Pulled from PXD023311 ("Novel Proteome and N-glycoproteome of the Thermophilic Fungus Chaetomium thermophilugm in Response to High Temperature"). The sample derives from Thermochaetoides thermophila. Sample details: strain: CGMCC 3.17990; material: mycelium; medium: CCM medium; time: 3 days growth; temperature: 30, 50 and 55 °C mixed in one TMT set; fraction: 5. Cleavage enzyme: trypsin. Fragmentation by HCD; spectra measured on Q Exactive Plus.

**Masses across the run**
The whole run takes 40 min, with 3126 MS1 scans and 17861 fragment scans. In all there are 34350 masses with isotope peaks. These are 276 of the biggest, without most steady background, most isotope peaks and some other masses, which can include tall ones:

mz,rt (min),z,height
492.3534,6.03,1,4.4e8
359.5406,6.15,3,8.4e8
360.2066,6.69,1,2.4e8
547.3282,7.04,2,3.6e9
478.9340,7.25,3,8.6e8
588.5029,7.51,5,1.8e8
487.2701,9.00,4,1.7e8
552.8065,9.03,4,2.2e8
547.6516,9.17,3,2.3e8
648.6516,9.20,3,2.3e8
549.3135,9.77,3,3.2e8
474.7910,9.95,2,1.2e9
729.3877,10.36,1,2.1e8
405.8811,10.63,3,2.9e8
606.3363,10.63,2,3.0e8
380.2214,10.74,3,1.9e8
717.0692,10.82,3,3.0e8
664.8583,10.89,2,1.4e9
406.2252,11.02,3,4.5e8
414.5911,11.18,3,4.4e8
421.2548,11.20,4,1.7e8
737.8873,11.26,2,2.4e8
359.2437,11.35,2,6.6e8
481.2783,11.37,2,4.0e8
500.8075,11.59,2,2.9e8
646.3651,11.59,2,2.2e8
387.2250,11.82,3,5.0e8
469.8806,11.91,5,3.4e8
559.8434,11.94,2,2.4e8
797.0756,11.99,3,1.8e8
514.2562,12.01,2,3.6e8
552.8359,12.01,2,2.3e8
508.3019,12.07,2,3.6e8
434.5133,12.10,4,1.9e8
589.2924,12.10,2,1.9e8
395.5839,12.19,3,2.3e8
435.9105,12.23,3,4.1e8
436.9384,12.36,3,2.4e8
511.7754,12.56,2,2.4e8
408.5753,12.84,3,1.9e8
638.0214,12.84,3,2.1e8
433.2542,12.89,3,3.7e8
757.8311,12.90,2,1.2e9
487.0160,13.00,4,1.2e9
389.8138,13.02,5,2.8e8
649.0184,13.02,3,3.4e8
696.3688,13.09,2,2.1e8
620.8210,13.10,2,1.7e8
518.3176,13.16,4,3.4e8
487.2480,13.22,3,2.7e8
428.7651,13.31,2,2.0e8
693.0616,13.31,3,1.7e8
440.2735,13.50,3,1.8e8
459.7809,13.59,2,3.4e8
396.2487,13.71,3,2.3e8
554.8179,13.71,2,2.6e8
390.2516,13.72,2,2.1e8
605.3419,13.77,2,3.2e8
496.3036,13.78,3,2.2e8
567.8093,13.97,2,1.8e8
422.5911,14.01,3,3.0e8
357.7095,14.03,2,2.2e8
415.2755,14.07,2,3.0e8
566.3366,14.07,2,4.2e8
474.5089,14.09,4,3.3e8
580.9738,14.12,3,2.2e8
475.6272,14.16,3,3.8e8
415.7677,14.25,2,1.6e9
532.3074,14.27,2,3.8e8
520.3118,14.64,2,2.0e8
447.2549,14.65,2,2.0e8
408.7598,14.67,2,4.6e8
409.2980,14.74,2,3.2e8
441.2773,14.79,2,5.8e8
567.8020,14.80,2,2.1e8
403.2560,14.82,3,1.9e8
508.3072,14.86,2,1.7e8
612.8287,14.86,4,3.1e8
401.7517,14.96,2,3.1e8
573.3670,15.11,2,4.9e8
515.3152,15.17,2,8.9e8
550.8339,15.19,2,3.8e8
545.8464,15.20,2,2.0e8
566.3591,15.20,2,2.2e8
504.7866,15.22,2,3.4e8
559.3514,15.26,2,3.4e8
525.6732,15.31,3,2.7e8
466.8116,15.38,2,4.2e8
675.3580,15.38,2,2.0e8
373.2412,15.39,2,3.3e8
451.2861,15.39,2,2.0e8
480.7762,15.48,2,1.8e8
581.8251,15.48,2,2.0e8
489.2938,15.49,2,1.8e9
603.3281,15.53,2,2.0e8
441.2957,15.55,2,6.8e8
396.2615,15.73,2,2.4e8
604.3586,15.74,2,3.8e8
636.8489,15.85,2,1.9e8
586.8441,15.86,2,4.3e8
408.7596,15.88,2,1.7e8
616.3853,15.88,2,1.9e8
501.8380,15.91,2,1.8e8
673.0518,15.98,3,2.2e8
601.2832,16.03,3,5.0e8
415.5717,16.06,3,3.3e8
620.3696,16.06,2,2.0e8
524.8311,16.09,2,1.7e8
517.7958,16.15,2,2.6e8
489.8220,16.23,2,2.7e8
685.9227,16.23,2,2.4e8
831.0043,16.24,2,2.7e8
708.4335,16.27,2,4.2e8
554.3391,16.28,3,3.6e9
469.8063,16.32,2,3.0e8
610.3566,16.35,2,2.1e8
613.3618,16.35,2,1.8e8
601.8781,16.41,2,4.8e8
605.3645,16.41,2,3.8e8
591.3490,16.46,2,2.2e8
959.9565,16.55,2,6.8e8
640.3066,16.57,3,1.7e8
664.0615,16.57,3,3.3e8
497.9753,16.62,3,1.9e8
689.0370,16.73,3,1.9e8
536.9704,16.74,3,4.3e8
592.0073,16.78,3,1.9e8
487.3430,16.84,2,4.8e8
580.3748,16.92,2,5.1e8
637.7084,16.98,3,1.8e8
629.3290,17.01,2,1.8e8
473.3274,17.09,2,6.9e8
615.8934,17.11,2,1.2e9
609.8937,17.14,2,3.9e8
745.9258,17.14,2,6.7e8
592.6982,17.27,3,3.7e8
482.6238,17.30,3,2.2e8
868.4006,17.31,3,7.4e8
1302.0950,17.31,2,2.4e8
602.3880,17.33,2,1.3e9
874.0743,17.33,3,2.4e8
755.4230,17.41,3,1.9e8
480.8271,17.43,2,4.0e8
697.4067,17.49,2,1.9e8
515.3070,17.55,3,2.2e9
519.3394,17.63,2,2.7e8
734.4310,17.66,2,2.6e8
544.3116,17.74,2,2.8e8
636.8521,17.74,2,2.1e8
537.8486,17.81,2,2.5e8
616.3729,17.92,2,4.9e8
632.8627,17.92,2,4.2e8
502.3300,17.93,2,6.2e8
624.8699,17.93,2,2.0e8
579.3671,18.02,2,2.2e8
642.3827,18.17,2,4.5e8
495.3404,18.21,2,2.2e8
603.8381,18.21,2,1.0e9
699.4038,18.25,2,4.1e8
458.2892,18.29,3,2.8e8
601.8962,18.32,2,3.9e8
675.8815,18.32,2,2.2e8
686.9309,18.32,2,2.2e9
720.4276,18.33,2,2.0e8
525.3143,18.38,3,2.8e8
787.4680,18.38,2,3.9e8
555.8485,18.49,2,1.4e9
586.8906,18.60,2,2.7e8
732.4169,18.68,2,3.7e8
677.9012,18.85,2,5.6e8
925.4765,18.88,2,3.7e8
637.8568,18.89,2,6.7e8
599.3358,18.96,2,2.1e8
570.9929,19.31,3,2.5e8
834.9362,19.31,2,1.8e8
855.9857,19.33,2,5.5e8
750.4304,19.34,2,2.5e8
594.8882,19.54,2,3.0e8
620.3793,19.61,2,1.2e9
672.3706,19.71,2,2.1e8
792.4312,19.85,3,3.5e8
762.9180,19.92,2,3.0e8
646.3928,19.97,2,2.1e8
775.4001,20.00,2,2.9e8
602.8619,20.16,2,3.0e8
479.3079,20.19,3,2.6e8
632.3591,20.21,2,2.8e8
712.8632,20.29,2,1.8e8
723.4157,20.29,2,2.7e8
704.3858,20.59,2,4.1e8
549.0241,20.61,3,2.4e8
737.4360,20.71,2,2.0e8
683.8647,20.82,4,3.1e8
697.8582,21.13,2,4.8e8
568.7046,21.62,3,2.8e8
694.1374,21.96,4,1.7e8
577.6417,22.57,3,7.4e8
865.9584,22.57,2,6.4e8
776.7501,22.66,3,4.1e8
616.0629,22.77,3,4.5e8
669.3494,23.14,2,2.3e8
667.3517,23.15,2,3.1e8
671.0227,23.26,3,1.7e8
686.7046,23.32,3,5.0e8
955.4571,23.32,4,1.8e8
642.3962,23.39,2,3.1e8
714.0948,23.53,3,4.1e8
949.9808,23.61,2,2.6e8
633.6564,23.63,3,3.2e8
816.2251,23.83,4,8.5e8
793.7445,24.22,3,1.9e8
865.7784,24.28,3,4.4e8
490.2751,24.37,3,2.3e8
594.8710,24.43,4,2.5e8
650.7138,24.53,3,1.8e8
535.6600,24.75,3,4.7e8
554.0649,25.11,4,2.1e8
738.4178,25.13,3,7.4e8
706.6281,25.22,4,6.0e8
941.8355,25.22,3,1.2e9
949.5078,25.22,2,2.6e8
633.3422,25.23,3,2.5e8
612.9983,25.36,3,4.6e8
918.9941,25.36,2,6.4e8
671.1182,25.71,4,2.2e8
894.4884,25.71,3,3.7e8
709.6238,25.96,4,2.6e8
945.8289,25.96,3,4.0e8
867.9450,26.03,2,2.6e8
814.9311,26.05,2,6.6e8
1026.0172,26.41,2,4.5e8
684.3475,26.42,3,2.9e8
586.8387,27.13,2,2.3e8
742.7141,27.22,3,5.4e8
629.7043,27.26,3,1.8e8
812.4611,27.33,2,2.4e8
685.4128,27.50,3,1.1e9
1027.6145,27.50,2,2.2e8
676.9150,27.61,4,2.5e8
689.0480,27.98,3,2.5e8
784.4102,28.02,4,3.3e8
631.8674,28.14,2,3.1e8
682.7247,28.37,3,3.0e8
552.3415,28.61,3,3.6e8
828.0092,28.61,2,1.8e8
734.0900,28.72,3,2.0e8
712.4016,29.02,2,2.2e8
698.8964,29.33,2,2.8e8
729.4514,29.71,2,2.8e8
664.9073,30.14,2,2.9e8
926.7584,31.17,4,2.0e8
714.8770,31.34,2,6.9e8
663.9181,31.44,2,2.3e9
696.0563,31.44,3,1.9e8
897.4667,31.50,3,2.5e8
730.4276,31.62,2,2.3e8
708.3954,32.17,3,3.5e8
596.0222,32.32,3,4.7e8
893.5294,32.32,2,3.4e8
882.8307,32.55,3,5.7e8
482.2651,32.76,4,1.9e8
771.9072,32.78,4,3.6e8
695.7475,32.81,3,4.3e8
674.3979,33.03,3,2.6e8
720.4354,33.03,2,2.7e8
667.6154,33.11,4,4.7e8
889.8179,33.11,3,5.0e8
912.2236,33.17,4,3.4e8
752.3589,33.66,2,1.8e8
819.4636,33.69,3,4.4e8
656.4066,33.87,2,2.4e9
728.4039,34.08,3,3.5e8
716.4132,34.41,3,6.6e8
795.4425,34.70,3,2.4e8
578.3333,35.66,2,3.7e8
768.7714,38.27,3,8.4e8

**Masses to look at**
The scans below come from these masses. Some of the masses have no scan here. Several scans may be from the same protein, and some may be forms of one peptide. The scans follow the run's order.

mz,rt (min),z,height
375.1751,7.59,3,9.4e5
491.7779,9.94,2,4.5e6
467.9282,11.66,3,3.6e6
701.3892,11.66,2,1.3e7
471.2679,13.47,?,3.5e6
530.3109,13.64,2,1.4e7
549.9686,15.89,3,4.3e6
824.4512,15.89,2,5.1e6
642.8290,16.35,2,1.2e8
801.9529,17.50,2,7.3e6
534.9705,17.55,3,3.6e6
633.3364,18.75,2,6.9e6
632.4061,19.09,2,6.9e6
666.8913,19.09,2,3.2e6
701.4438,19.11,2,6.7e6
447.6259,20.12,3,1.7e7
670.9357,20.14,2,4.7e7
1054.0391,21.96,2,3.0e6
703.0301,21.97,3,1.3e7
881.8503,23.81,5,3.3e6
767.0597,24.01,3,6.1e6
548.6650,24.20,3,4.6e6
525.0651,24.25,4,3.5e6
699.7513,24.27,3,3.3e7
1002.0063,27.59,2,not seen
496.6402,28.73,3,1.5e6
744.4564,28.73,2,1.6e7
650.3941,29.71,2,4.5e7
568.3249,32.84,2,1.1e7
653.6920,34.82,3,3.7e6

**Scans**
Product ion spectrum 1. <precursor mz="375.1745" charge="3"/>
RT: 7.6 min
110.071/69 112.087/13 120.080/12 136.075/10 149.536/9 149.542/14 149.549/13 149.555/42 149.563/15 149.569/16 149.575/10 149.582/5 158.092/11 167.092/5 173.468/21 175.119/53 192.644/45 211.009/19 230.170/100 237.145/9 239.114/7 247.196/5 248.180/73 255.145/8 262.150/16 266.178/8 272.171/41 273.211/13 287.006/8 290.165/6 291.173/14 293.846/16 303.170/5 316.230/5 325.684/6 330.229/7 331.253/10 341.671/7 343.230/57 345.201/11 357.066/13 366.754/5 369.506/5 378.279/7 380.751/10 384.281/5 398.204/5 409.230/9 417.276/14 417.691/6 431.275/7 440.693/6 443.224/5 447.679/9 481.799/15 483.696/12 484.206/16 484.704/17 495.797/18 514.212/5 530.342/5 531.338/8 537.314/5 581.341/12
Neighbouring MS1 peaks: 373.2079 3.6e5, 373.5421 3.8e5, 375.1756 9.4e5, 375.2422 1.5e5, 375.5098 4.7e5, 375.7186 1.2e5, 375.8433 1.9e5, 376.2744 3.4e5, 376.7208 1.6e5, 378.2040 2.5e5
Leading candidate: unassigned

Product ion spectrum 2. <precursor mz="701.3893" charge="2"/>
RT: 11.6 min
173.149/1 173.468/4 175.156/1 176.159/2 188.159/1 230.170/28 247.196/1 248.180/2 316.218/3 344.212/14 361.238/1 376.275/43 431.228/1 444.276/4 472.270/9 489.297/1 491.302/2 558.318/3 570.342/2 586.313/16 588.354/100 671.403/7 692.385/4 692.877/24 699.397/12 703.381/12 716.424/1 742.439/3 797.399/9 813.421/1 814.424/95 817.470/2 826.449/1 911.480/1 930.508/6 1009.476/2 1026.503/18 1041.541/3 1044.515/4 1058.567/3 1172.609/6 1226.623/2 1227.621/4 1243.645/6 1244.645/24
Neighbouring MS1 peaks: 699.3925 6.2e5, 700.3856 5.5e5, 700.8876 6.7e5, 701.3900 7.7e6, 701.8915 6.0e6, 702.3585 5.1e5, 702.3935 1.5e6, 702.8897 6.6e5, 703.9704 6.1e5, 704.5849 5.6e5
Leading candidate: (tmt)-NQNIDPDK(tmt), 0.99
Interpreted peaks: 230.170 is whole tag, 316.218 is a1, 344.212 is b1, 376.275 is y1, 444.276 is a2, 472.270 is b2, 491.302 is y2, 558.318 is a3, 570.342 is y3-H2O, 586.313 is b3, 588.354 is y3, 671.403 is a4, 692.385 is prec-H2O++, 692.877 is prec-NH3++, 699.397 is b4, 703.381 is y4, 797.399 is b5-NH3, 814.424 is b5, 911.480 is b6, 930.508 is y6, 1009.476 is b7-NH3, 1026.503 is b7, 1041.541 is y7-NH3, 1058.567 is y7

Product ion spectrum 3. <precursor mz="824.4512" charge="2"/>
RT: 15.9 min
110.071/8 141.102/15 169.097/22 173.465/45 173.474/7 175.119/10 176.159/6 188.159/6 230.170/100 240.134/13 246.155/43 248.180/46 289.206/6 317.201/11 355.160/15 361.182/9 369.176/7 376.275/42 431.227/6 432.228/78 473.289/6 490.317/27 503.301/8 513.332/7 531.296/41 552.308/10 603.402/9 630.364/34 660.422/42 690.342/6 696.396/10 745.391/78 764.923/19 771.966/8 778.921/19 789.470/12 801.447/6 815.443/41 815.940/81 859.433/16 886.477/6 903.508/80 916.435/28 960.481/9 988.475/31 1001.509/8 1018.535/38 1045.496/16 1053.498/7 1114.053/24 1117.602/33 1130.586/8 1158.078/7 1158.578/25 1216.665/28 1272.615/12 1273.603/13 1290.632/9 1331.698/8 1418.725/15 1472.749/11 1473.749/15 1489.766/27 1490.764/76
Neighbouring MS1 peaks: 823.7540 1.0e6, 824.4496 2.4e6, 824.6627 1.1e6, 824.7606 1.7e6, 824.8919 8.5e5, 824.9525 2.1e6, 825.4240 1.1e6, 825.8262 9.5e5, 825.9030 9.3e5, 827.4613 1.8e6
Leading candidate: (tmt)-SDVVDNEGLNK(tmt), 0.99
Interpreted peaks: 230.170 is whole tag, 289.206 is a1, 317.201 is b1, 376.275 is y1, 432.228 is b2, 473.289 is y2-NH3, 490.317 is y2, 503.301 is a3, 531.296 is b3, 603.402 is y3, 630.364 is b4, 660.422 is y4, 745.391 is b5, 789.470 is y5, 815.443 is prec-H2O++, 815.940 is prec-NH3++, 859.433 is b6, 886.477 is y6-NH3, 903.508 is y6, 960.481 is a7, 988.475 is b7, 1001.509 is y7-NH3, 1018.535 is y7, 1045.496 is b8, 1117.602 is y8, 1130.586 is a9, 1158.578 is b9, 1216.665 is y9, 1272.615 is b10, 1331.698 is y10

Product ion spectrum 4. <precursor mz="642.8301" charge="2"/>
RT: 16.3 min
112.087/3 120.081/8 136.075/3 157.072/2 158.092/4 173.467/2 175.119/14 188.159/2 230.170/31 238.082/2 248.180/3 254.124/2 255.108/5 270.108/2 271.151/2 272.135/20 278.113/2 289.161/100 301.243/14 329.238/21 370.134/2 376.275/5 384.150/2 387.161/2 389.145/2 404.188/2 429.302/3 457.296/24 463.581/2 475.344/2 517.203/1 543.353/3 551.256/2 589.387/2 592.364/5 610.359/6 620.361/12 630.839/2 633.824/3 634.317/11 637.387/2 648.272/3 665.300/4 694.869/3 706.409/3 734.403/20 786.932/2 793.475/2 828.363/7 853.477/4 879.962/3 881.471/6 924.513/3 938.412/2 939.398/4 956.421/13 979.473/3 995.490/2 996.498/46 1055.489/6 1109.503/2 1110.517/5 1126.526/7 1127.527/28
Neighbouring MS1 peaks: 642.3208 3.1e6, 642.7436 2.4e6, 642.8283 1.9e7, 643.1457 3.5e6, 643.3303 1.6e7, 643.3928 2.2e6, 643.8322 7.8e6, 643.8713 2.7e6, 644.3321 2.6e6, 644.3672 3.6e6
Leading candidate: (tmt)-VQYNFDNR, 0.99
Interpreted peaks: 112.087 is imm R-NH3, 120.081 is imm F, 136.075 is imm Y, 158.092 is y1-NH3, 175.119 is y1, 230.170 is whole tag, 271.151 is y2-H2O, 272.135 is y2-NH3, 278.113 is int YN, 289.161 is y2, 301.243 is a1, 329.238 is b1, 387.161 is y3-NH3, 404.188 is y3, 429.302 is a2, 457.296 is b2, 551.256 is y4, 592.364 is a3, 620.361 is b3, 633.824 is prec-H2O++, 634.317 is prec-NH3++, 648.272 is y5-NH3, 665.300 is y5, 706.409 is a4, 734.403 is b4, 828.363 is y6, 853.477 is a5, 881.471 is b5, 938.412 is y7-H2O, 939.398 is y7-NH3, 956.421 is y7, 979.473 is b6-NH3, 996.498 is b6

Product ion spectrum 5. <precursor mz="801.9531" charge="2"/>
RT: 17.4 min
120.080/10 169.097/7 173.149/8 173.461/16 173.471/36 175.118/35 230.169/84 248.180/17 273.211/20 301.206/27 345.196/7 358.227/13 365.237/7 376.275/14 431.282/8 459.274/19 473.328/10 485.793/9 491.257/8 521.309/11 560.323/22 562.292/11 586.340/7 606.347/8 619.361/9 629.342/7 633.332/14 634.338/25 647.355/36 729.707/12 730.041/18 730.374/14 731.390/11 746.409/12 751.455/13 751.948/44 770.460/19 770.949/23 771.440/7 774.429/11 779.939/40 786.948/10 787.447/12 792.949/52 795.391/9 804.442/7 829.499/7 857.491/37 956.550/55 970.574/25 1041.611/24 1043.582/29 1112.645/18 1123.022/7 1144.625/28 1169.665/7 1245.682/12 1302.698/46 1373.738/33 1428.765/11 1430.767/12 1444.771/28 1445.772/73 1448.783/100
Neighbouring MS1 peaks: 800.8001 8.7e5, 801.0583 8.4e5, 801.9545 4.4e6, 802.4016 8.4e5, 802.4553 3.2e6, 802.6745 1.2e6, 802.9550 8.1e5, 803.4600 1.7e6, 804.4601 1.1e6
Leading candidate: (tmt)-AGTTSPLLAAGTSAR, 0.99
Interpreted peaks: 175.118 is y1, 230.169 is whole tag, 273.211 is a1, 301.206 is b1, 358.227 is b2, 431.282 is a3, 459.274 is b3, 491.257 is y5, 560.323 is b4, 562.292 is y6, 619.361 is a5, 629.342 is b5-H2O, 633.332 is y7, 647.355 is b5, 746.409 is y8, 792.949 is prec-H2O++, 829.499 is a7, 857.491 is b7, 956.550 is y10, 970.574 is b8, 1041.611 is b9, 1043.582 is y11, 1112.645 is b10, 1144.625 is y12, 1169.665 is b11, 1245.682 is y13, 1302.698 is y14

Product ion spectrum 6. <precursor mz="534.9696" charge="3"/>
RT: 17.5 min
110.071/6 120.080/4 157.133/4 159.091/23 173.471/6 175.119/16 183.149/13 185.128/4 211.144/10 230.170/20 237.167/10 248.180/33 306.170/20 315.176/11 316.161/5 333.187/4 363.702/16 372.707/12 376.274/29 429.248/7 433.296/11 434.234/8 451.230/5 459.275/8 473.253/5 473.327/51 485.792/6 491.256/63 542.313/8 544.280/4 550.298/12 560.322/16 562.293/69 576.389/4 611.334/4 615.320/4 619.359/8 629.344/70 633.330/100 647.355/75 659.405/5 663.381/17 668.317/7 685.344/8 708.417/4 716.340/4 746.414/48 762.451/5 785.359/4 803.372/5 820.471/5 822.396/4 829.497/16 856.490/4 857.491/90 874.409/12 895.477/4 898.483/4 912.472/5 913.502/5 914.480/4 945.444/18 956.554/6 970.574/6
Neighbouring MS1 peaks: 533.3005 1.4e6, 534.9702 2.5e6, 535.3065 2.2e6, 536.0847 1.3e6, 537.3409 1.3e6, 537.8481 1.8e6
The same neutral mass as scan 5, in a different charge state and at about the same time. Recurring here: that scan's b7, b8, y1, y5, y6, y7, y8 and y10.
Leading candidate: (tmt)-AGTTSPLLAAGTSAR, 0.99
Interpreted peaks: 157.133 is int LA-CO, 175.119 is y1, 183.149 is int PL-CO, 185.128 is int LA, 211.144 is int PL, 230.170 is whole tag, 315.176 is y3-H2O, 316.161 is y3-NH3, 333.187 is y3, 434.234 is y4, 459.275 is b3, 491.256 is y5, 542.313 is b4-H2O, 544.280 is y6-H2O, 560.322 is b4, 562.293 is y6, 615.320 is y7-H2O, 619.359 is a5, 629.344 is b5-H2O, 633.330 is y7, 647.355 is b5, 746.414 is y8, 829.497 is a7, 857.491 is b7, 956.554 is y10, 970.574 is b8

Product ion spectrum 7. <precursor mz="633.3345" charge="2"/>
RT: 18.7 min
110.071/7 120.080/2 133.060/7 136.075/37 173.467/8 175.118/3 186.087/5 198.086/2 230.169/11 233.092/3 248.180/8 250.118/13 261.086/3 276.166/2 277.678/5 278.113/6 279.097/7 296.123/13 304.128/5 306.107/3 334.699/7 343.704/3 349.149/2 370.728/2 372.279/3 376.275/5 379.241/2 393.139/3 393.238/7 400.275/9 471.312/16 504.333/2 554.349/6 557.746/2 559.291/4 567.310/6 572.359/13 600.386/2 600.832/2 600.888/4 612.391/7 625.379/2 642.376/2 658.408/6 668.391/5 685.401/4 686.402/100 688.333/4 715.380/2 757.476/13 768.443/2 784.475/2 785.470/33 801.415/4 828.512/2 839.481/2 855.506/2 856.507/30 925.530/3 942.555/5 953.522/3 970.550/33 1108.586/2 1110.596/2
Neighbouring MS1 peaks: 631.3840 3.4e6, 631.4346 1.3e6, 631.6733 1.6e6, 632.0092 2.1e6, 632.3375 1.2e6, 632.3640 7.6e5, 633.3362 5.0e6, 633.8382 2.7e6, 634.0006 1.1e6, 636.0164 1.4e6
Leading candidate: (tmt)-GLATNVANYN, 0.99
Interpreted peaks: 133.060 is y1, 136.075 is imm Y, 186.087 is int AN, 230.169 is whole tag, 278.113 is y2-H2O, 279.097 is y2-NH3, 296.123 is y2, 349.149 is int ANY, 372.279 is a2, 393.139 is y3-NH3, 400.275 is b2, 471.312 is b3, 554.349 is b4-H2O, 572.359 is b4, 658.408 is a5, 668.391 is b5-H2O, 686.402 is b5, 757.476 is a6, 768.443 is b6-NH3, 785.470 is b6, 828.512 is a7, 839.481 is b7-NH3, 856.507 is b7, 942.555 is a8, 953.522 is b8-NH3, 970.550 is b8

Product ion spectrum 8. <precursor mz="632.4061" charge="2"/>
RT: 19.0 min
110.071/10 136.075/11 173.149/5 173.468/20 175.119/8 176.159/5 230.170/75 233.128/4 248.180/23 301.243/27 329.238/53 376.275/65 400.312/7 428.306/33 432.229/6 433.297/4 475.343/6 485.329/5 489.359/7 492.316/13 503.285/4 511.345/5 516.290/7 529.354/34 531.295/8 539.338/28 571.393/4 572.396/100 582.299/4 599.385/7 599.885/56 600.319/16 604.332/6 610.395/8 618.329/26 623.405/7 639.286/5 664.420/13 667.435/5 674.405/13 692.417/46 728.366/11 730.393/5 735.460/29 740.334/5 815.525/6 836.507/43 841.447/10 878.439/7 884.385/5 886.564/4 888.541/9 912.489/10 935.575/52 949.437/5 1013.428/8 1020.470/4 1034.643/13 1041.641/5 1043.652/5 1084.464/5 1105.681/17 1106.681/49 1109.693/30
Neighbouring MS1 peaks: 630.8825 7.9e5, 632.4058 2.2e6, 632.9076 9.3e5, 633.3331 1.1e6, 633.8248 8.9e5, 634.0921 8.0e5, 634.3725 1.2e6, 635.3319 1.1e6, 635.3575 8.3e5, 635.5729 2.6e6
Leading candidate: (tmt)-VVTYPVK(tmt), 0.99
Interpreted peaks: 136.075 is imm Y, 230.170 is whole tag, 301.243 is a1, 329.238 is b1, 376.275 is y1, 400.312 is a2, 428.306 is b2, 475.343 is y2, 511.345 is b3-H2O, 529.354 is b3, 572.396 is y3, 623.405 is prec-H2O++, 664.420 is a4, 674.405 is b4-H2O, 692.417 is b4, 735.460 is y4, 836.507 is y5, 888.541 is b6, 935.575 is y6

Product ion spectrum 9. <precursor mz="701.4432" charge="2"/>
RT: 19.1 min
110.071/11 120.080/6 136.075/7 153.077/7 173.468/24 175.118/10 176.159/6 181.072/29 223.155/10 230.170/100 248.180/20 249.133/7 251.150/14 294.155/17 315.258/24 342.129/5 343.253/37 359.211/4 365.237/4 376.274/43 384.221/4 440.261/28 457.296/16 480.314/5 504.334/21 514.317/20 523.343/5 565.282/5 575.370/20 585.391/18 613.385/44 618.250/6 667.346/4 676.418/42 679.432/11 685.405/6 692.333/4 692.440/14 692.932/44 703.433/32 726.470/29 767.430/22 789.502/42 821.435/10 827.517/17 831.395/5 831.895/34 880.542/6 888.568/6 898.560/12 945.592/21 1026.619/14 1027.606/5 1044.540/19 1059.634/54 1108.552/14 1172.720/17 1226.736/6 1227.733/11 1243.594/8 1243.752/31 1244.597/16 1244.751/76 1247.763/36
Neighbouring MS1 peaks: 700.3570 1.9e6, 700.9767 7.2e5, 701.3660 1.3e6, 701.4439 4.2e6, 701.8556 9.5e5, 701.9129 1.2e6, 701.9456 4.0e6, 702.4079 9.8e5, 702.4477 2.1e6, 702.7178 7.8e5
Leading candidate: (tmt)-INGVITAQK(tmt), 0.99
Interpreted peaks: 230.170 is whole tag, 315.258 is a1, 343.253 is b1, 376.274 is y1, 384.221 is int NGVI, 457.296 is b2, 504.334 is y2, 514.317 is b3, 575.370 is y3, 585.391 is a4, 613.385 is b4, 676.418 is y4, 692.440 is prec-H2O++, 692.932 is prec-NH3++, 726.470 is b5, 789.502 is y5, 827.517 is b6, 880.542 is b7-H2O, 888.568 is y6, 898.560 is b7, 945.592 is y7, 1026.619 is b8, 1059.634 is y8

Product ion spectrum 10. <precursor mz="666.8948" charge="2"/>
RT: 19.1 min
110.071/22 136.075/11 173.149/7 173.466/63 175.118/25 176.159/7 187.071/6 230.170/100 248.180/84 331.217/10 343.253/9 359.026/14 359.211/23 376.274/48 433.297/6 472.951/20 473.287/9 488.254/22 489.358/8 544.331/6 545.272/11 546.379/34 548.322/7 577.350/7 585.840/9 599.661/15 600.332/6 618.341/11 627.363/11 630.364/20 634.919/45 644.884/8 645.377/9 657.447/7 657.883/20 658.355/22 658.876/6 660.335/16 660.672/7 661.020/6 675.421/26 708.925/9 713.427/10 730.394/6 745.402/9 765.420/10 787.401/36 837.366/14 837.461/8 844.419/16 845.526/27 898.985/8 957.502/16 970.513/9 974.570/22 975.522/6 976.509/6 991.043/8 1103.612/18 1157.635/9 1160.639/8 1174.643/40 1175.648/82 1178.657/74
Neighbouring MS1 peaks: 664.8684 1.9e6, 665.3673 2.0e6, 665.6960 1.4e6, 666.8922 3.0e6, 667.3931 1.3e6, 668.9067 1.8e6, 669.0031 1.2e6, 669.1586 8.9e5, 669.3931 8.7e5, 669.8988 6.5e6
Leading candidate: (tmt)-EEGIEGLK(tmt), 0.90
Interpreted peaks: 230.170 is whole tag, 331.217 is a1, 359.211 is b1, 376.274 is y1, 488.254 is b2, 489.358 is y2, 545.272 is b3, 546.379 is y3, 630.364 is a4, 657.883 is prec-H2O++, 658.355 is b4, 675.421 is y4, 787.401 is b5, 844.419 is b6, 845.526 is y6, 957.502 is b7, 974.570 is y7

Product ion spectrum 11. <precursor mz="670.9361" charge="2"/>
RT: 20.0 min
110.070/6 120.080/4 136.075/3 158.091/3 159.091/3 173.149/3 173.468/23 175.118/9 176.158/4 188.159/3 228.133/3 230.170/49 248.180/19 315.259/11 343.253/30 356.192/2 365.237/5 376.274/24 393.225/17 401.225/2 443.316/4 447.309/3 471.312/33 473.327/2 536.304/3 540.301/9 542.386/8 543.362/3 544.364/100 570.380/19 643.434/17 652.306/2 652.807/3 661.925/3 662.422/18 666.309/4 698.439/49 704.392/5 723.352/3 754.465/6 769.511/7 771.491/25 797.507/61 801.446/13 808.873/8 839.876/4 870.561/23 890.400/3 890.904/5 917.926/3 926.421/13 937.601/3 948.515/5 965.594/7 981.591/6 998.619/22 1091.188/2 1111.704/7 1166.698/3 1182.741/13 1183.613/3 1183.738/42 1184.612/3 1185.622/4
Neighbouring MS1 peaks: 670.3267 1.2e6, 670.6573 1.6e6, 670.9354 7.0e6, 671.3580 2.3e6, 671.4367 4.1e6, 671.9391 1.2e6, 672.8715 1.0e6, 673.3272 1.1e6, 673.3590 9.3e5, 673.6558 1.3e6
Leading candidate: (tmt)-LQVQVPAK(tmt), 0.99
Interpreted peaks: 228.133 is int QV, 230.170 is whole tag, 315.259 is a1, 343.253 is b1, 356.192 is int QVQ, 376.274 is y1, 443.316 is a2, 447.309 is y2, 471.312 is b2, 542.386 is a3, 544.364 is y3, 570.380 is b3, 643.434 is y4, 661.925 is prec-H2O++, 662.422 is prec-NH3++, 698.439 is b4, 754.465 is y5-NH3, 769.511 is a5, 771.491 is y5, 797.507 is b5, 870.561 is y6, 937.601 is a7, 965.594 is b7, 981.591 is y7-NH3, 998.619 is y7

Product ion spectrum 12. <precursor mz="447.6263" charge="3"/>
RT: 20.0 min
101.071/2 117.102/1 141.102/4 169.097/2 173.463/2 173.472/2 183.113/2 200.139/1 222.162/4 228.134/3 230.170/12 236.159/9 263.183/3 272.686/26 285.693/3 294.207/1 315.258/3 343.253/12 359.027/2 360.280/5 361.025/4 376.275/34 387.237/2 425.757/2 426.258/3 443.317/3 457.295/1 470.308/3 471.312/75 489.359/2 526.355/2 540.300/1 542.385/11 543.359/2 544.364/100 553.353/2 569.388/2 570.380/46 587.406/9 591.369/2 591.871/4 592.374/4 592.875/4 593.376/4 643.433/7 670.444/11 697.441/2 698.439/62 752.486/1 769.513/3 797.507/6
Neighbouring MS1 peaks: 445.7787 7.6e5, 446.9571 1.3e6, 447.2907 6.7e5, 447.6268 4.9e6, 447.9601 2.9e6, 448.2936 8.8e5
Same neutral mass as scan 11, in a different charge state and at about the same time. Shared peaks include scan 11's b1, b2, b3, b4, b5, y1, y3 and y4.
Leading candidate: (tmt)-LQVQVPAK(tmt), 0.99
Interpreted peaks: 101.071 is imm Q, 141.102 is int PA-CO, 169.097 is int PA, 200.139 is int QV-CO, 228.134 is int QV, 230.170 is whole tag, 272.686 is y3++, 315.258 is a1, 343.253 is b1, 376.275 is y1, 443.317 is a2, 471.312 is b2, 526.355 is y3-H2O, 542.385 is a3, 544.364 is y3, 553.353 is b3-NH3, 570.380 is b3, 643.433 is y4, 670.444 is a4, 698.439 is b4, 769.513 is a5, 797.507 is b5

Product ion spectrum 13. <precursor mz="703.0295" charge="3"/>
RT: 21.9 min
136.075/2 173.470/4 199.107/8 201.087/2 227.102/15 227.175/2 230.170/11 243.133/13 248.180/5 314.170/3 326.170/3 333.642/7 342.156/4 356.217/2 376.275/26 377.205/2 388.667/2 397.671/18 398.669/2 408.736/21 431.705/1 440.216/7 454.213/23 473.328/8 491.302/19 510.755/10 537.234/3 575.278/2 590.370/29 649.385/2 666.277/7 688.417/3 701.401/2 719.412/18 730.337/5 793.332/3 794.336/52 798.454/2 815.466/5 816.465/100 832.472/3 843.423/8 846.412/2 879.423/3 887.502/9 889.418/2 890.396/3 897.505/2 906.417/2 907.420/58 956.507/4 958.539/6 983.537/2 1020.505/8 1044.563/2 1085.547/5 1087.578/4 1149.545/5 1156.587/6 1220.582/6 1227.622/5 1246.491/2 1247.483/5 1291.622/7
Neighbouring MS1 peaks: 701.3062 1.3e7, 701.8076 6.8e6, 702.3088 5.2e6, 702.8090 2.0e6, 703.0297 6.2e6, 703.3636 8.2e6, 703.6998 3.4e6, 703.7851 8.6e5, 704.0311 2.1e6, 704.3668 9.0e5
Leading candidate: (tmt)-M(ox)C(cam)EQILEAAPEVDK(tmt), 0.99
Interpreted peaks: 199.107 is int PE-CO, 201.087 is int EA, 227.102 is int PE, 227.175 is int IL, 230.170 is whole tag, 243.133 is int LE, 314.170 is int LEA, 326.170 is int PEV, 356.217 is int ILE, 376.275 is y1, 377.205 is b1, 408.736 is y5++, 491.302 is y2, 537.234 is b2, 590.370 is y3, 666.277 is b3, 701.401 is y4-H2O, 719.412 is y4, 730.337 is b4-CH4SO, 794.336 is b4, 798.454 is y5-H2O, 816.465 is y5, 843.423 is b5-CH4SO, 879.423 is a5, 887.502 is y6, 889.418 is b5-H2O, 890.396 is b5-NH3, 907.420 is b5, 956.507 is b6-CH4SO, 958.539 is y7, 1020.505 is b6, 1085.547 is b7-CH4SO, 1087.578 is y8, 1149.545 is b7, 1156.587 is b8-CH4SO, 1220.582 is b8, 1227.622 is b9-CH4SO, 1291.622 is b9

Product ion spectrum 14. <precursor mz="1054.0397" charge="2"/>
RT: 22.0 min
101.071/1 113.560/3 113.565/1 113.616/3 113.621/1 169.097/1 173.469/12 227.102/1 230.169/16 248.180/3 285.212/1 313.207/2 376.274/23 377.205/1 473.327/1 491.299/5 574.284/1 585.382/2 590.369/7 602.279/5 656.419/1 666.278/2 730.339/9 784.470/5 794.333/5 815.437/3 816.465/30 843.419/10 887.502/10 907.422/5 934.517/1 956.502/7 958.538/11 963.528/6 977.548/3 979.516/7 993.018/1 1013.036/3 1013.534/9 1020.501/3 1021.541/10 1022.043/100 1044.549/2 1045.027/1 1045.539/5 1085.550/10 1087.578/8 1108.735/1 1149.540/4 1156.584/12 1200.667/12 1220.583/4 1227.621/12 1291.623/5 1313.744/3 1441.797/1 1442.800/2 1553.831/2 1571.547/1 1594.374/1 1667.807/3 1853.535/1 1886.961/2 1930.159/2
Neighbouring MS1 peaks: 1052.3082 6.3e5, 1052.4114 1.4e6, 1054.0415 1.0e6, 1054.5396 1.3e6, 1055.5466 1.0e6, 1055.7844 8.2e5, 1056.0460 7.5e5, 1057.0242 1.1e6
The same neutral mass as scan 13, at another charge and at about the same time. Recurring here: scan 13's b9, y1, y2, y3, y5, y6, y7 and y8.
Leading candidate: (tmt)-M(ox)C(cam)EQILEAAPEVDK(tmt), 0.99
Interpreted peaks: 101.071 is imm Q, 230.169 is whole tag, 376.274 is y1, 377.205 is b1, 491.299 is y2, 590.369 is y3, 602.279 is b3-CH4SO, 666.278 is b3, 730.339 is b4-CH4SO, 794.333 is b4, 816.465 is y5, 843.419 is b5-CH4SO, 887.502 is y6, 907.422 is b5, 956.502 is b6-CH4SO, 958.538 is y7, 1020.501 is b6, 1022.043 is prec-CH4SO++, 1045.027 is prec-H2O++, 1045.539 is prec-NH3++, 1085.550 is b7-CH4SO, 1087.578 is y8, 1149.540 is b7, 1156.584 is b8-CH4SO, 1200.667 is y9, 1220.583 is b8, 1227.621 is b9-CH4SO, 1291.623 is b9, 1313.744 is y10, 1441.797 is y11, 1442.800 is y11 13C, 1553.831 is y12-NH3, 1667.807 is b13-CH4SO

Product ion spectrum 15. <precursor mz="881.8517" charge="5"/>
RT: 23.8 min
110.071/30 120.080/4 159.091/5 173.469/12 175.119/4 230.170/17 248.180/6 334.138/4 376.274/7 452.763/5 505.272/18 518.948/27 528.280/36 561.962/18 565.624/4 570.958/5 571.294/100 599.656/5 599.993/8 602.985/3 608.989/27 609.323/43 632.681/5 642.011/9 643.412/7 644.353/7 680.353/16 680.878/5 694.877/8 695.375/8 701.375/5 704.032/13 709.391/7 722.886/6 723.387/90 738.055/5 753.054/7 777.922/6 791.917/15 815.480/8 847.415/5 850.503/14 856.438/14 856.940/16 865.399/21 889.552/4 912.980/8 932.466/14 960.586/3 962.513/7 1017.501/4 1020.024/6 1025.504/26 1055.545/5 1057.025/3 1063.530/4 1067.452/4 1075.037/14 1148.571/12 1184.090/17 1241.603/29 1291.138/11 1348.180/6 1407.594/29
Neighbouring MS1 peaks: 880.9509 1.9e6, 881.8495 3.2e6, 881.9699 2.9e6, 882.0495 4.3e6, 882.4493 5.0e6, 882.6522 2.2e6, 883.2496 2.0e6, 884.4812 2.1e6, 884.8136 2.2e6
Leading candidate: (tmt)-GTGFGVRPTANTGHELVDAFVWVK(tmt)PGGESDGTSDTSAAR, 0.90
Interpreted peaks: 110.071 is imm H, 120.080 is imm F, 159.091 is imm W, 175.119 is y1, 230.170 is whole tag, 334.138 is int DAF, 452.763 is b7++, 505.272 is y5, 528.280 is b14+++, 571.294 is b15+++, 608.989 is b16+++, 609.323 is b16+++ 13C, 642.011 is b17+++, 643.412 is int WVK(tmt), 644.353 is b11++, 680.353 is b18+++, 694.877 is b12++, 695.375 is b12++ 13C, 704.032 is b19+++, 723.387 is b13++, 753.054 is b20+++, 791.917 is b14++, 856.438 is b15++, 856.940 is b15++ 13C, 865.399 is y9, 912.980 is b16++, 932.466 is y17++, 962.513 is b17++, 1020.024 is b18++, 1025.504 is y18++, 1055.545 is b19++, 1067.452 is y11, 1075.037 is y19++, 1148.571 is y20++, 1184.090 is y21++, 1241.603 is y22++, 1291.138 is y23++, 1407.594 is y15

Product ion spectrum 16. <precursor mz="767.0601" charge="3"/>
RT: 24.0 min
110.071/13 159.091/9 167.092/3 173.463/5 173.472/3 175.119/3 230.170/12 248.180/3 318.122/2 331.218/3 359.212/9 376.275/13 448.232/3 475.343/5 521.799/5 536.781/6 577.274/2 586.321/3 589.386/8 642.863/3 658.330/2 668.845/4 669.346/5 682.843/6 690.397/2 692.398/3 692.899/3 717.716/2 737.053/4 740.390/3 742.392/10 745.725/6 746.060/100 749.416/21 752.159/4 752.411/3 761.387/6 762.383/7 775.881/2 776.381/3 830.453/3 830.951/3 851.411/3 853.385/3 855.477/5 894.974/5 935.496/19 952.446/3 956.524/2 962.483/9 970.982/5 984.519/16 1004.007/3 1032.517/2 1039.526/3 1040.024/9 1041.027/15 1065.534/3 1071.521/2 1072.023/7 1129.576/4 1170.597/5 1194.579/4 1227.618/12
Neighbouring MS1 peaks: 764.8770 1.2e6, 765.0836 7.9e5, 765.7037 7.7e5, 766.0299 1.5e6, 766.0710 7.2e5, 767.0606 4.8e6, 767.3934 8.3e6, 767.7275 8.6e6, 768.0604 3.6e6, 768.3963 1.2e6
Leading candidate: (tmt)-Q(deam)PTGQLEWGHWC(cam)NVK(tmt), 0.99
Interpreted peaks: 110.071 is imm H, 159.091 is imm W, 230.170 is whole tag, 331.218 is a1, 359.212 is b1, 376.275 is y1, 475.343 is y2, 536.781 is y6++, 589.386 is y3, 658.330 is y8++, 682.843 is b10++, 742.392 is b5, 749.416 is y4, 761.387 is prec-NH3+++, 775.881 is b11++, 776.381 is b11++ 13C, 855.477 is b6, 935.496 is y5, 956.524 is a7, 970.982 is y14++, 984.519 is b7, 1129.576 is y7, 1170.597 is b8, 1227.618 is b9

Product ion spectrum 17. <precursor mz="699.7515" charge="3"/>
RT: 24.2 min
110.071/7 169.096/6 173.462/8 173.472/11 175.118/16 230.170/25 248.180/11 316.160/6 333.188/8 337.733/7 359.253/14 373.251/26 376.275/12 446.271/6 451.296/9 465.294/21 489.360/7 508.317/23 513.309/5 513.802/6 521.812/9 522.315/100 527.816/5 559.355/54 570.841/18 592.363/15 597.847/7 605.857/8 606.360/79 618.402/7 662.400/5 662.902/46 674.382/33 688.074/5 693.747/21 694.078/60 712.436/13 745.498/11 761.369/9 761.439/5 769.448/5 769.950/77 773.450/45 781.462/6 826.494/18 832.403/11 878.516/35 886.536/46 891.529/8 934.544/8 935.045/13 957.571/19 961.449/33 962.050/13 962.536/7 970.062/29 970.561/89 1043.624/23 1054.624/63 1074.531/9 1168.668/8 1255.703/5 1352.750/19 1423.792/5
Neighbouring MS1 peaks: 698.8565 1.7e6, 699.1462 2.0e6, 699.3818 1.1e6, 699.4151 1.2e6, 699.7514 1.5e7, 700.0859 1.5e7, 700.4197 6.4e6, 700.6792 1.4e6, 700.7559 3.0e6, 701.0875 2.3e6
Leading candidate: (tmt)-SK(tmt)APSNPALVDLIASR, 0.99
Interpreted peaks: 169.096 is int AP, 175.118 is y1, 230.170 is whole tag, 316.160 is y3-NH3, 333.188 is y3, 337.733 is b2++, 373.251 is b3++, 446.271 is y4, 465.294 is b5++, 513.309 is b6-H2O++, 513.802 is b6-NH3++, 522.315 is b6++, 527.816 is y10++, 559.355 is y5, 570.841 is b7++, 597.847 is b8-NH3++, 606.360 is b8++, 662.902 is b9++, 674.382 is y6, 693.747 is prec-H2O+++, 694.078 is prec-NH3+++, 712.436 is b10++, 745.498 is b3, 761.439 is b11-NH3++, 769.950 is b11++, 773.450 is y7, 826.494 is b12++, 886.536 is y8, 957.571 is y9, 1043.624 is b6, 1054.624 is y10, 1168.668 is y11, 1255.703 is y12, 1352.750 is y13, 1423.792 is y14

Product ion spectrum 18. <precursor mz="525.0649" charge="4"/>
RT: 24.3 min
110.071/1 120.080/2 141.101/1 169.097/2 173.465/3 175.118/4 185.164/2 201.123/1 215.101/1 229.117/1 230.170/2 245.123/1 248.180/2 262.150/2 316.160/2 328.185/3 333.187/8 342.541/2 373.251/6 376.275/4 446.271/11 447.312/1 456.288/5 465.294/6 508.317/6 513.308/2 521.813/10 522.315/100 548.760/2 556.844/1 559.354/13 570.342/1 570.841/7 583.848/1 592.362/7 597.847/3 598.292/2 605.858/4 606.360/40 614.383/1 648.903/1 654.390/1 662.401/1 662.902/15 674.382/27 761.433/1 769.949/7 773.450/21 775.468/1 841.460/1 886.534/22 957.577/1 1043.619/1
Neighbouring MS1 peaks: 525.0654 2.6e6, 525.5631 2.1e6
The same neutral mass as scan 17, at another charge and at about the same time. Shared peaks include that scan's y1, y3, y4, y5, y6, y7, y8 and y9.
Leading candidate: (tmt)-SK(tmt)APSNPALVDLIASR, 0.99
Interpreted peaks: 141.101 is int AP-CO, 169.097 is int AP, 175.118 is y1, 201.123 is int DL-CO, 215.101 is int VD, 229.117 is int DL, 230.170 is whole tag, 245.123 is y2-NH3, 262.150 is y2, 316.160 is y3-NH3, 328.185 is int LVD, 333.187 is y3, 373.251 is b3++, 446.271 is y4, 456.288 is b5-H2O++, 465.294 is b5++, 513.308 is b6-H2O++, 522.315 is b6++, 559.354 is y5, 570.841 is b7++, 597.847 is b8-NH3++, 606.360 is b8++, 654.390 is b9-NH3++, 662.902 is b9++, 674.382 is y6, 761.433 is b11-NH3++, 769.949 is b11++, 773.450 is y7, 886.534 is y8, 957.577 is y9, 1043.619 is b6

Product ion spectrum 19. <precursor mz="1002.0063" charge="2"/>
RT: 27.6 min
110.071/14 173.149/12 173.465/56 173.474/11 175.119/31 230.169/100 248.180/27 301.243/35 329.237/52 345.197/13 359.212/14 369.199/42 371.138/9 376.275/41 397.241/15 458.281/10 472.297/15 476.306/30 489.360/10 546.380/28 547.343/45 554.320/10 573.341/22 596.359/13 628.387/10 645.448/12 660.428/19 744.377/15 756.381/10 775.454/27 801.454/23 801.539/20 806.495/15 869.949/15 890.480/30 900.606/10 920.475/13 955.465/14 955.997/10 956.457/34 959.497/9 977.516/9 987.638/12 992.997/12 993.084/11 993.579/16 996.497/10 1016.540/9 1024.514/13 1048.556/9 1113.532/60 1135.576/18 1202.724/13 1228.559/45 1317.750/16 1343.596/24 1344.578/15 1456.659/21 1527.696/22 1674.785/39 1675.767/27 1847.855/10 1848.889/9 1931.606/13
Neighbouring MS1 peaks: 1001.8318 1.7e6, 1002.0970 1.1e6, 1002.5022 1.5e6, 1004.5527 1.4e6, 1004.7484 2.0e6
Leading candidate: (tmt)-VFAIDDSASVQATMYR, 0.99
Interpreted peaks: 175.119 is y1, 230.169 is whole tag, 301.243 is a1, 329.237 is b1, 476.306 is b2, 547.343 is b3, 660.428 is b4, 775.454 is b5, 890.480 is b6, 955.465 is y8, 959.497 is b7-H2O, 977.516 is b7, 992.997 is prec-H2O++, 1048.556 is b8, 1113.532 is y10, 1135.576 is b9, 1228.559 is y11, 1343.596 is y12, 1456.659 is y13, 1527.696 is y14, 1674.785 is y15
Probably mixed in: (tmt)-ELTIDNTSVGVVGIK(tmt)/2 at m/z 1002.09, with 376.275 is y1, 472.297 is b2, 489.360 is y2, 546.380 is y3, 573.341 is b3, 645.448 is y4, 801.454 is b5, 801.539 is y6, 900.606 is y7, 987.638 is y8, 1016.540 is b7, 1202.724 is y10, 1317.750 is y11

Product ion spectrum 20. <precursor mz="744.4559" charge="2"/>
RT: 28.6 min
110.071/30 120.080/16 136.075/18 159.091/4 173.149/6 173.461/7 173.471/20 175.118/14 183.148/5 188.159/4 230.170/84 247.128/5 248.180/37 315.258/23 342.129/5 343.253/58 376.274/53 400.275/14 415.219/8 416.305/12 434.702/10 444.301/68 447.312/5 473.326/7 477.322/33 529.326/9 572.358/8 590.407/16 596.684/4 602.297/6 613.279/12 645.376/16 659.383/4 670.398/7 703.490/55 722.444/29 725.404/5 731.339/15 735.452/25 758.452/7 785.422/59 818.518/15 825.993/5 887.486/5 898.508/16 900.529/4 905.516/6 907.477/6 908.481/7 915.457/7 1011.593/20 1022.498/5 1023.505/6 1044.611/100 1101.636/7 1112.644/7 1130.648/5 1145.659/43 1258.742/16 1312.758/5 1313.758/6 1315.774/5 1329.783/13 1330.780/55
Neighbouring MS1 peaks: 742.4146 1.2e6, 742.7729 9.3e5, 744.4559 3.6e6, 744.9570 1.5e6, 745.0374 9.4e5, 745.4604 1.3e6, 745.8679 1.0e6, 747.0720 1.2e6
Leading candidate: (tmt)-LTPEDLLTK(tmt), 0.99
Interpreted peaks: 230.170 is whole tag, 315.258 is a1, 342.129 is int PED, 343.253 is b1, 376.274 is y1, 416.305 is a2, 444.301 is b2, 477.322 is y2, 590.407 is y3, 670.398 is b4, 703.490 is y4, 735.452 is prec-H2O++, 785.422 is b5, 818.518 is y5, 898.508 is b6, 1011.593 is b7, 1044.611 is y7, 1112.644 is b8, 1145.659 is y8

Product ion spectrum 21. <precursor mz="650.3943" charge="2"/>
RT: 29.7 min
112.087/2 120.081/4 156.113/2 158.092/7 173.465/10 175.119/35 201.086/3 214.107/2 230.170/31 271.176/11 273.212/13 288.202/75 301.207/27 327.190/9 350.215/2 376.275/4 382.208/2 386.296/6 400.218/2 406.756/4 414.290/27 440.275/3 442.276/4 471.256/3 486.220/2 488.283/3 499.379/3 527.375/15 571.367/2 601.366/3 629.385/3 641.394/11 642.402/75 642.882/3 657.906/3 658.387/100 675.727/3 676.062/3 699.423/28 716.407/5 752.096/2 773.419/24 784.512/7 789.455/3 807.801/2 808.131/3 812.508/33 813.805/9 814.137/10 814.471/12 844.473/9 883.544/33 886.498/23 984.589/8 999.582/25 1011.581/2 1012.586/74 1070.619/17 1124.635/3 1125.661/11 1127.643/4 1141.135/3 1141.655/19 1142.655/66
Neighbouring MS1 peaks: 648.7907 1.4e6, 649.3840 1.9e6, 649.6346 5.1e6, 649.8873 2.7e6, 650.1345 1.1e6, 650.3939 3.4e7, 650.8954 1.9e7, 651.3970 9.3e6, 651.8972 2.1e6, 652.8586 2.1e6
Leading candidate: (tmt)-ALIDGLAEIR, 0.99
Interpreted peaks: 112.087 is imm R-NH3, 158.092 is y1-NH3, 175.119 is y1, 201.086 is int AE, 230.170 is whole tag, 271.176 is y2-NH3, 273.212 is a1, 288.202 is y2, 301.207 is b1, 386.296 is a2, 400.218 is y3-NH3, 414.290 is b2, 471.256 is y4-NH3, 488.283 is y4, 499.379 is a3, 527.375 is b3, 601.366 is y5, 641.394 is prec-H2O++, 642.402 is b4, 658.387 is y6, 699.423 is b5, 773.419 is y7, 784.512 is a6, 812.508 is b6, 883.544 is b7, 886.498 is y8, 984.589 is a8, 999.582 is y9, 1012.586 is b8, 1125.661 is b9

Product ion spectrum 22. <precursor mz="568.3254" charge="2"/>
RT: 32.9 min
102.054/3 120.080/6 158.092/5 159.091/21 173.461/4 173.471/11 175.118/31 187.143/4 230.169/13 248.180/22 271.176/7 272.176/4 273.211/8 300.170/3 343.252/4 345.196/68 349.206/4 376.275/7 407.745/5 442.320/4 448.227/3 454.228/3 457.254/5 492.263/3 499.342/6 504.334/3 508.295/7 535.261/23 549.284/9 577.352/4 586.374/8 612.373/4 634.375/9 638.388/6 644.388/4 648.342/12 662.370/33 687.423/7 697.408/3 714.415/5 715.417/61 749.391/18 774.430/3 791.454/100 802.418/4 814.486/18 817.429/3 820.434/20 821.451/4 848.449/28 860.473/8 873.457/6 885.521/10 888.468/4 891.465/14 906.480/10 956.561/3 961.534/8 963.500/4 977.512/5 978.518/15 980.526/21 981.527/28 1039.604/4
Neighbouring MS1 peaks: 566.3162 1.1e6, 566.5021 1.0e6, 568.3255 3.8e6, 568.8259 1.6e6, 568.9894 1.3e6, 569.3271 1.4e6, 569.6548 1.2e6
Leading candidate: (tmt)-N(deam)FGIWLR, 0.99
Interpreted peaks: 120.080 is imm F, 158.092 is y1-NH3, 159.091 is imm W, 175.118 is y1, 230.169 is whole tag, 271.176 is y2-NH3, 272.176 is int IW-CO, 300.170 is int IW, 345.196 is b1, 457.254 is y3-NH3, 492.263 is b2, 549.284 is b3, 634.375 is a4, 644.388 is y5, 662.370 is b4, 774.430 is y6-NH3, 791.454 is y6, 848.449 is b5, 961.534 is b6

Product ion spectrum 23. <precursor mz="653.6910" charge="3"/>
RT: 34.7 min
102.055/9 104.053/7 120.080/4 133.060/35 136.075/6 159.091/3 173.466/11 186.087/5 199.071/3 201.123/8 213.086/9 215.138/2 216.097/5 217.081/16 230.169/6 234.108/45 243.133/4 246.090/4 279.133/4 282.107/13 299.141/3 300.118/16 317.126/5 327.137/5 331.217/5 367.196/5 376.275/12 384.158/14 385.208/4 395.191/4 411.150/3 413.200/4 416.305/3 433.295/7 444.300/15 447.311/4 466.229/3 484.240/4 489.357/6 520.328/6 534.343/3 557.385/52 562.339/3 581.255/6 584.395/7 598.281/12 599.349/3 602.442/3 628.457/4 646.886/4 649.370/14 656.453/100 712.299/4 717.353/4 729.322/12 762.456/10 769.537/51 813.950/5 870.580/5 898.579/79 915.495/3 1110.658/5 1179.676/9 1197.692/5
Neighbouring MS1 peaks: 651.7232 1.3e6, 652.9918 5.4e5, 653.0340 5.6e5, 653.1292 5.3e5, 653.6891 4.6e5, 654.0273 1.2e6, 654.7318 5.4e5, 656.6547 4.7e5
Leading candidate: (tmt)-TILVIEPDSLANMVTN, 0.99
Interpreted peaks: 102.055 is imm E, 104.053 is imm M, 133.060 is y1, 186.087 is int AN, 201.123 is int SL, 213.086 is int PD, 215.138 is int IE-CO, 216.097 is y2-H2O, 217.081 is y2-NH3, 230.169 is whole tag, 234.108 is y2, 243.133 is int IE, 246.090 is int NM, 282.107 is int PDS-H2O, 300.118 is int PDS, 317.126 is int ANM, 331.217 is b1, 413.200 is int PDSL, 416.305 is a2, 444.300 is b2, 484.240 is int PDSLA, 557.385 is b3, 598.281 is int PDSLAN, 628.457 is a4, 656.453 is b4, 769.537 is b5, 870.580 is a6, 898.579 is b6, 1110.658 is b8, 1179.676 is b9-H2O, 1197.692 is b9

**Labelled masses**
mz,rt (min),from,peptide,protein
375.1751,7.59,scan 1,unknown,-
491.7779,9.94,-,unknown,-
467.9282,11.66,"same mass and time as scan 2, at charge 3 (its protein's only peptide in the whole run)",(tmt)-NQNIDPDK(tmt),MARVEL domain-containing protein (G0S833) (rests on one peptide)
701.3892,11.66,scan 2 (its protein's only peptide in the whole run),(tmt)-NQNIDPDK(tmt),MARVEL domain-containing protein (G0S833) (rests on one peptide)
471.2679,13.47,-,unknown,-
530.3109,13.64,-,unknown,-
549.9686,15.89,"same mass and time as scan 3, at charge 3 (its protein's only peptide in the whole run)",(tmt)-SDVVDNEGLNK(tmt),Type 1 phosphatases regulator (G0S049) (rests on one peptide)
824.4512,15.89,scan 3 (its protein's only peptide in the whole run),(tmt)-SDVVDNEGLNK(tmt),Type 1 phosphatases regulator (G0S049) (rests on one peptide)
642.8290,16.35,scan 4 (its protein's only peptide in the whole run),(tmt)-VQYNFDNR,Cytochrome c oxidase subunit 1 (G1DJA5) (rests on one peptide)
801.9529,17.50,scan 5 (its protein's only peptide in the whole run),(tmt)-AGTTSPLLAAGTSAR,YTM1 (rests on one peptide)
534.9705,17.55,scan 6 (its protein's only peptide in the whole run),(tmt)-AGTTSPLLAAGTSAR,YTM1 (rests on one peptide)
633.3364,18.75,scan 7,(tmt)-GLATNVANYN,Glucanase (G0SD43)
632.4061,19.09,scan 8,(tmt)-VVTYPVK(tmt),COP9 signalosome complex subunit 3 N-terminal helical repeats domain-containing protein (G0SDH0)
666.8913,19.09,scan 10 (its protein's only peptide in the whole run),(tmt)-EEGIEGLK(tmt),Vacuolar protein-sorting-associated protein 36 (G0S7L4) (rests on one peptide)
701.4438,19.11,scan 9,(tmt)-INGVITAQK(tmt),ATP phosphoribosyltransferase (G0SET9)
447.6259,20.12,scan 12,(tmt)-LQVQVPAK(tmt),ATP phosphoribosyltransferase (G0SET9)
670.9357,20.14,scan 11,(tmt)-LQVQVPAK(tmt),ATP phosphoribosyltransferase (G0SET9)
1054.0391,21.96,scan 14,(tmt)-M(ox)C(cam)EQILEAAPEVDK(tmt),Uricase (G0SFM4)
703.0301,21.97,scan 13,(tmt)-M(ox)C(cam)EQILEAAPEVDK(tmt),Uricase (G0SFM4)
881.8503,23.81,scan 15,(tmt)-GTGFGVRPTANTGHELVDAFVWVK(tmt)PGGESDGTSDTSAAR,Glucanase (G0SD43)
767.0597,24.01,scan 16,(tmt)-Q(deam)PTGQLEWGHWC(cam)NVK(tmt),Glucanase (G0SD43)
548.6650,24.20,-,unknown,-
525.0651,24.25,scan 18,(tmt)-SK(tmt)APSNPALVDLIASR,ATP phosphoribosyltransferase (G0SET9)
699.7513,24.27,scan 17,(tmt)-SK(tmt)APSNPALVDLIASR,ATP phosphoribosyltransferase (G0SET9)
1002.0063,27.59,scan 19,(tmt)-VFAIDDSASVQATMYR,Uricase (G0SFM4)
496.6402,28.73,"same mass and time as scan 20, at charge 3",(tmt)-LTPEDLLTK(tmt),COP9 signalosome complex subunit 3 N-terminal helical repeats domain-containing protein (G0SDH0)
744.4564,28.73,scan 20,(tmt)-LTPEDLLTK(tmt),COP9 signalosome complex subunit 3 N-terminal helical repeats domain-containing protein (G0SDH0)
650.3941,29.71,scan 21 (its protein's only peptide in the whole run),(tmt)-ALIDGLAEIR,Small ribosomal subunit protein uS10m (G0S4E2) (rests on one peptide)
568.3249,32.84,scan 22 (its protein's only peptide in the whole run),(tmt)-N(deam)FGIWLR,60S ribosomal protein L20 (G0SCE2) (rests on one peptide)
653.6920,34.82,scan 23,(tmt)-TILVIEPDSLANMVTN,Glucanase (G0SD43)

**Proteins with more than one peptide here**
- Scans 7, 15, 16 and 23: 4 peptides of Glucanase (CTHT_0050750, G0SD43, Chaetomium thermophilum). These scans cover residues 245-260, 329-338 and 387-440 of its 476 residues.
- Scans 8 and 20: 2 peptides of COP9 signalosome complex subunit 3 N-terminal helical repeats domain-containing protein (CTHT_0051750, G0SDH0, Chaetomium thermophilum). These scans cover residues 76-84 and 236-242 of its 509 residues.
- Scans 9, 11, 12, 17 and 18: 3 peptides of ATP phosphoribosyltransferase (CTHT_0059680, G0SET9, Chaetomium thermophilum). These scans cover residues 132-139 and 240-264 of its 336 residues.
- Scans 13, 14 and 19: 2 peptides of Uricase (CTHT_0071370, G0SFM4, Chaetomium thermophilum). These scans cover residues 218-247 of its 295 residues.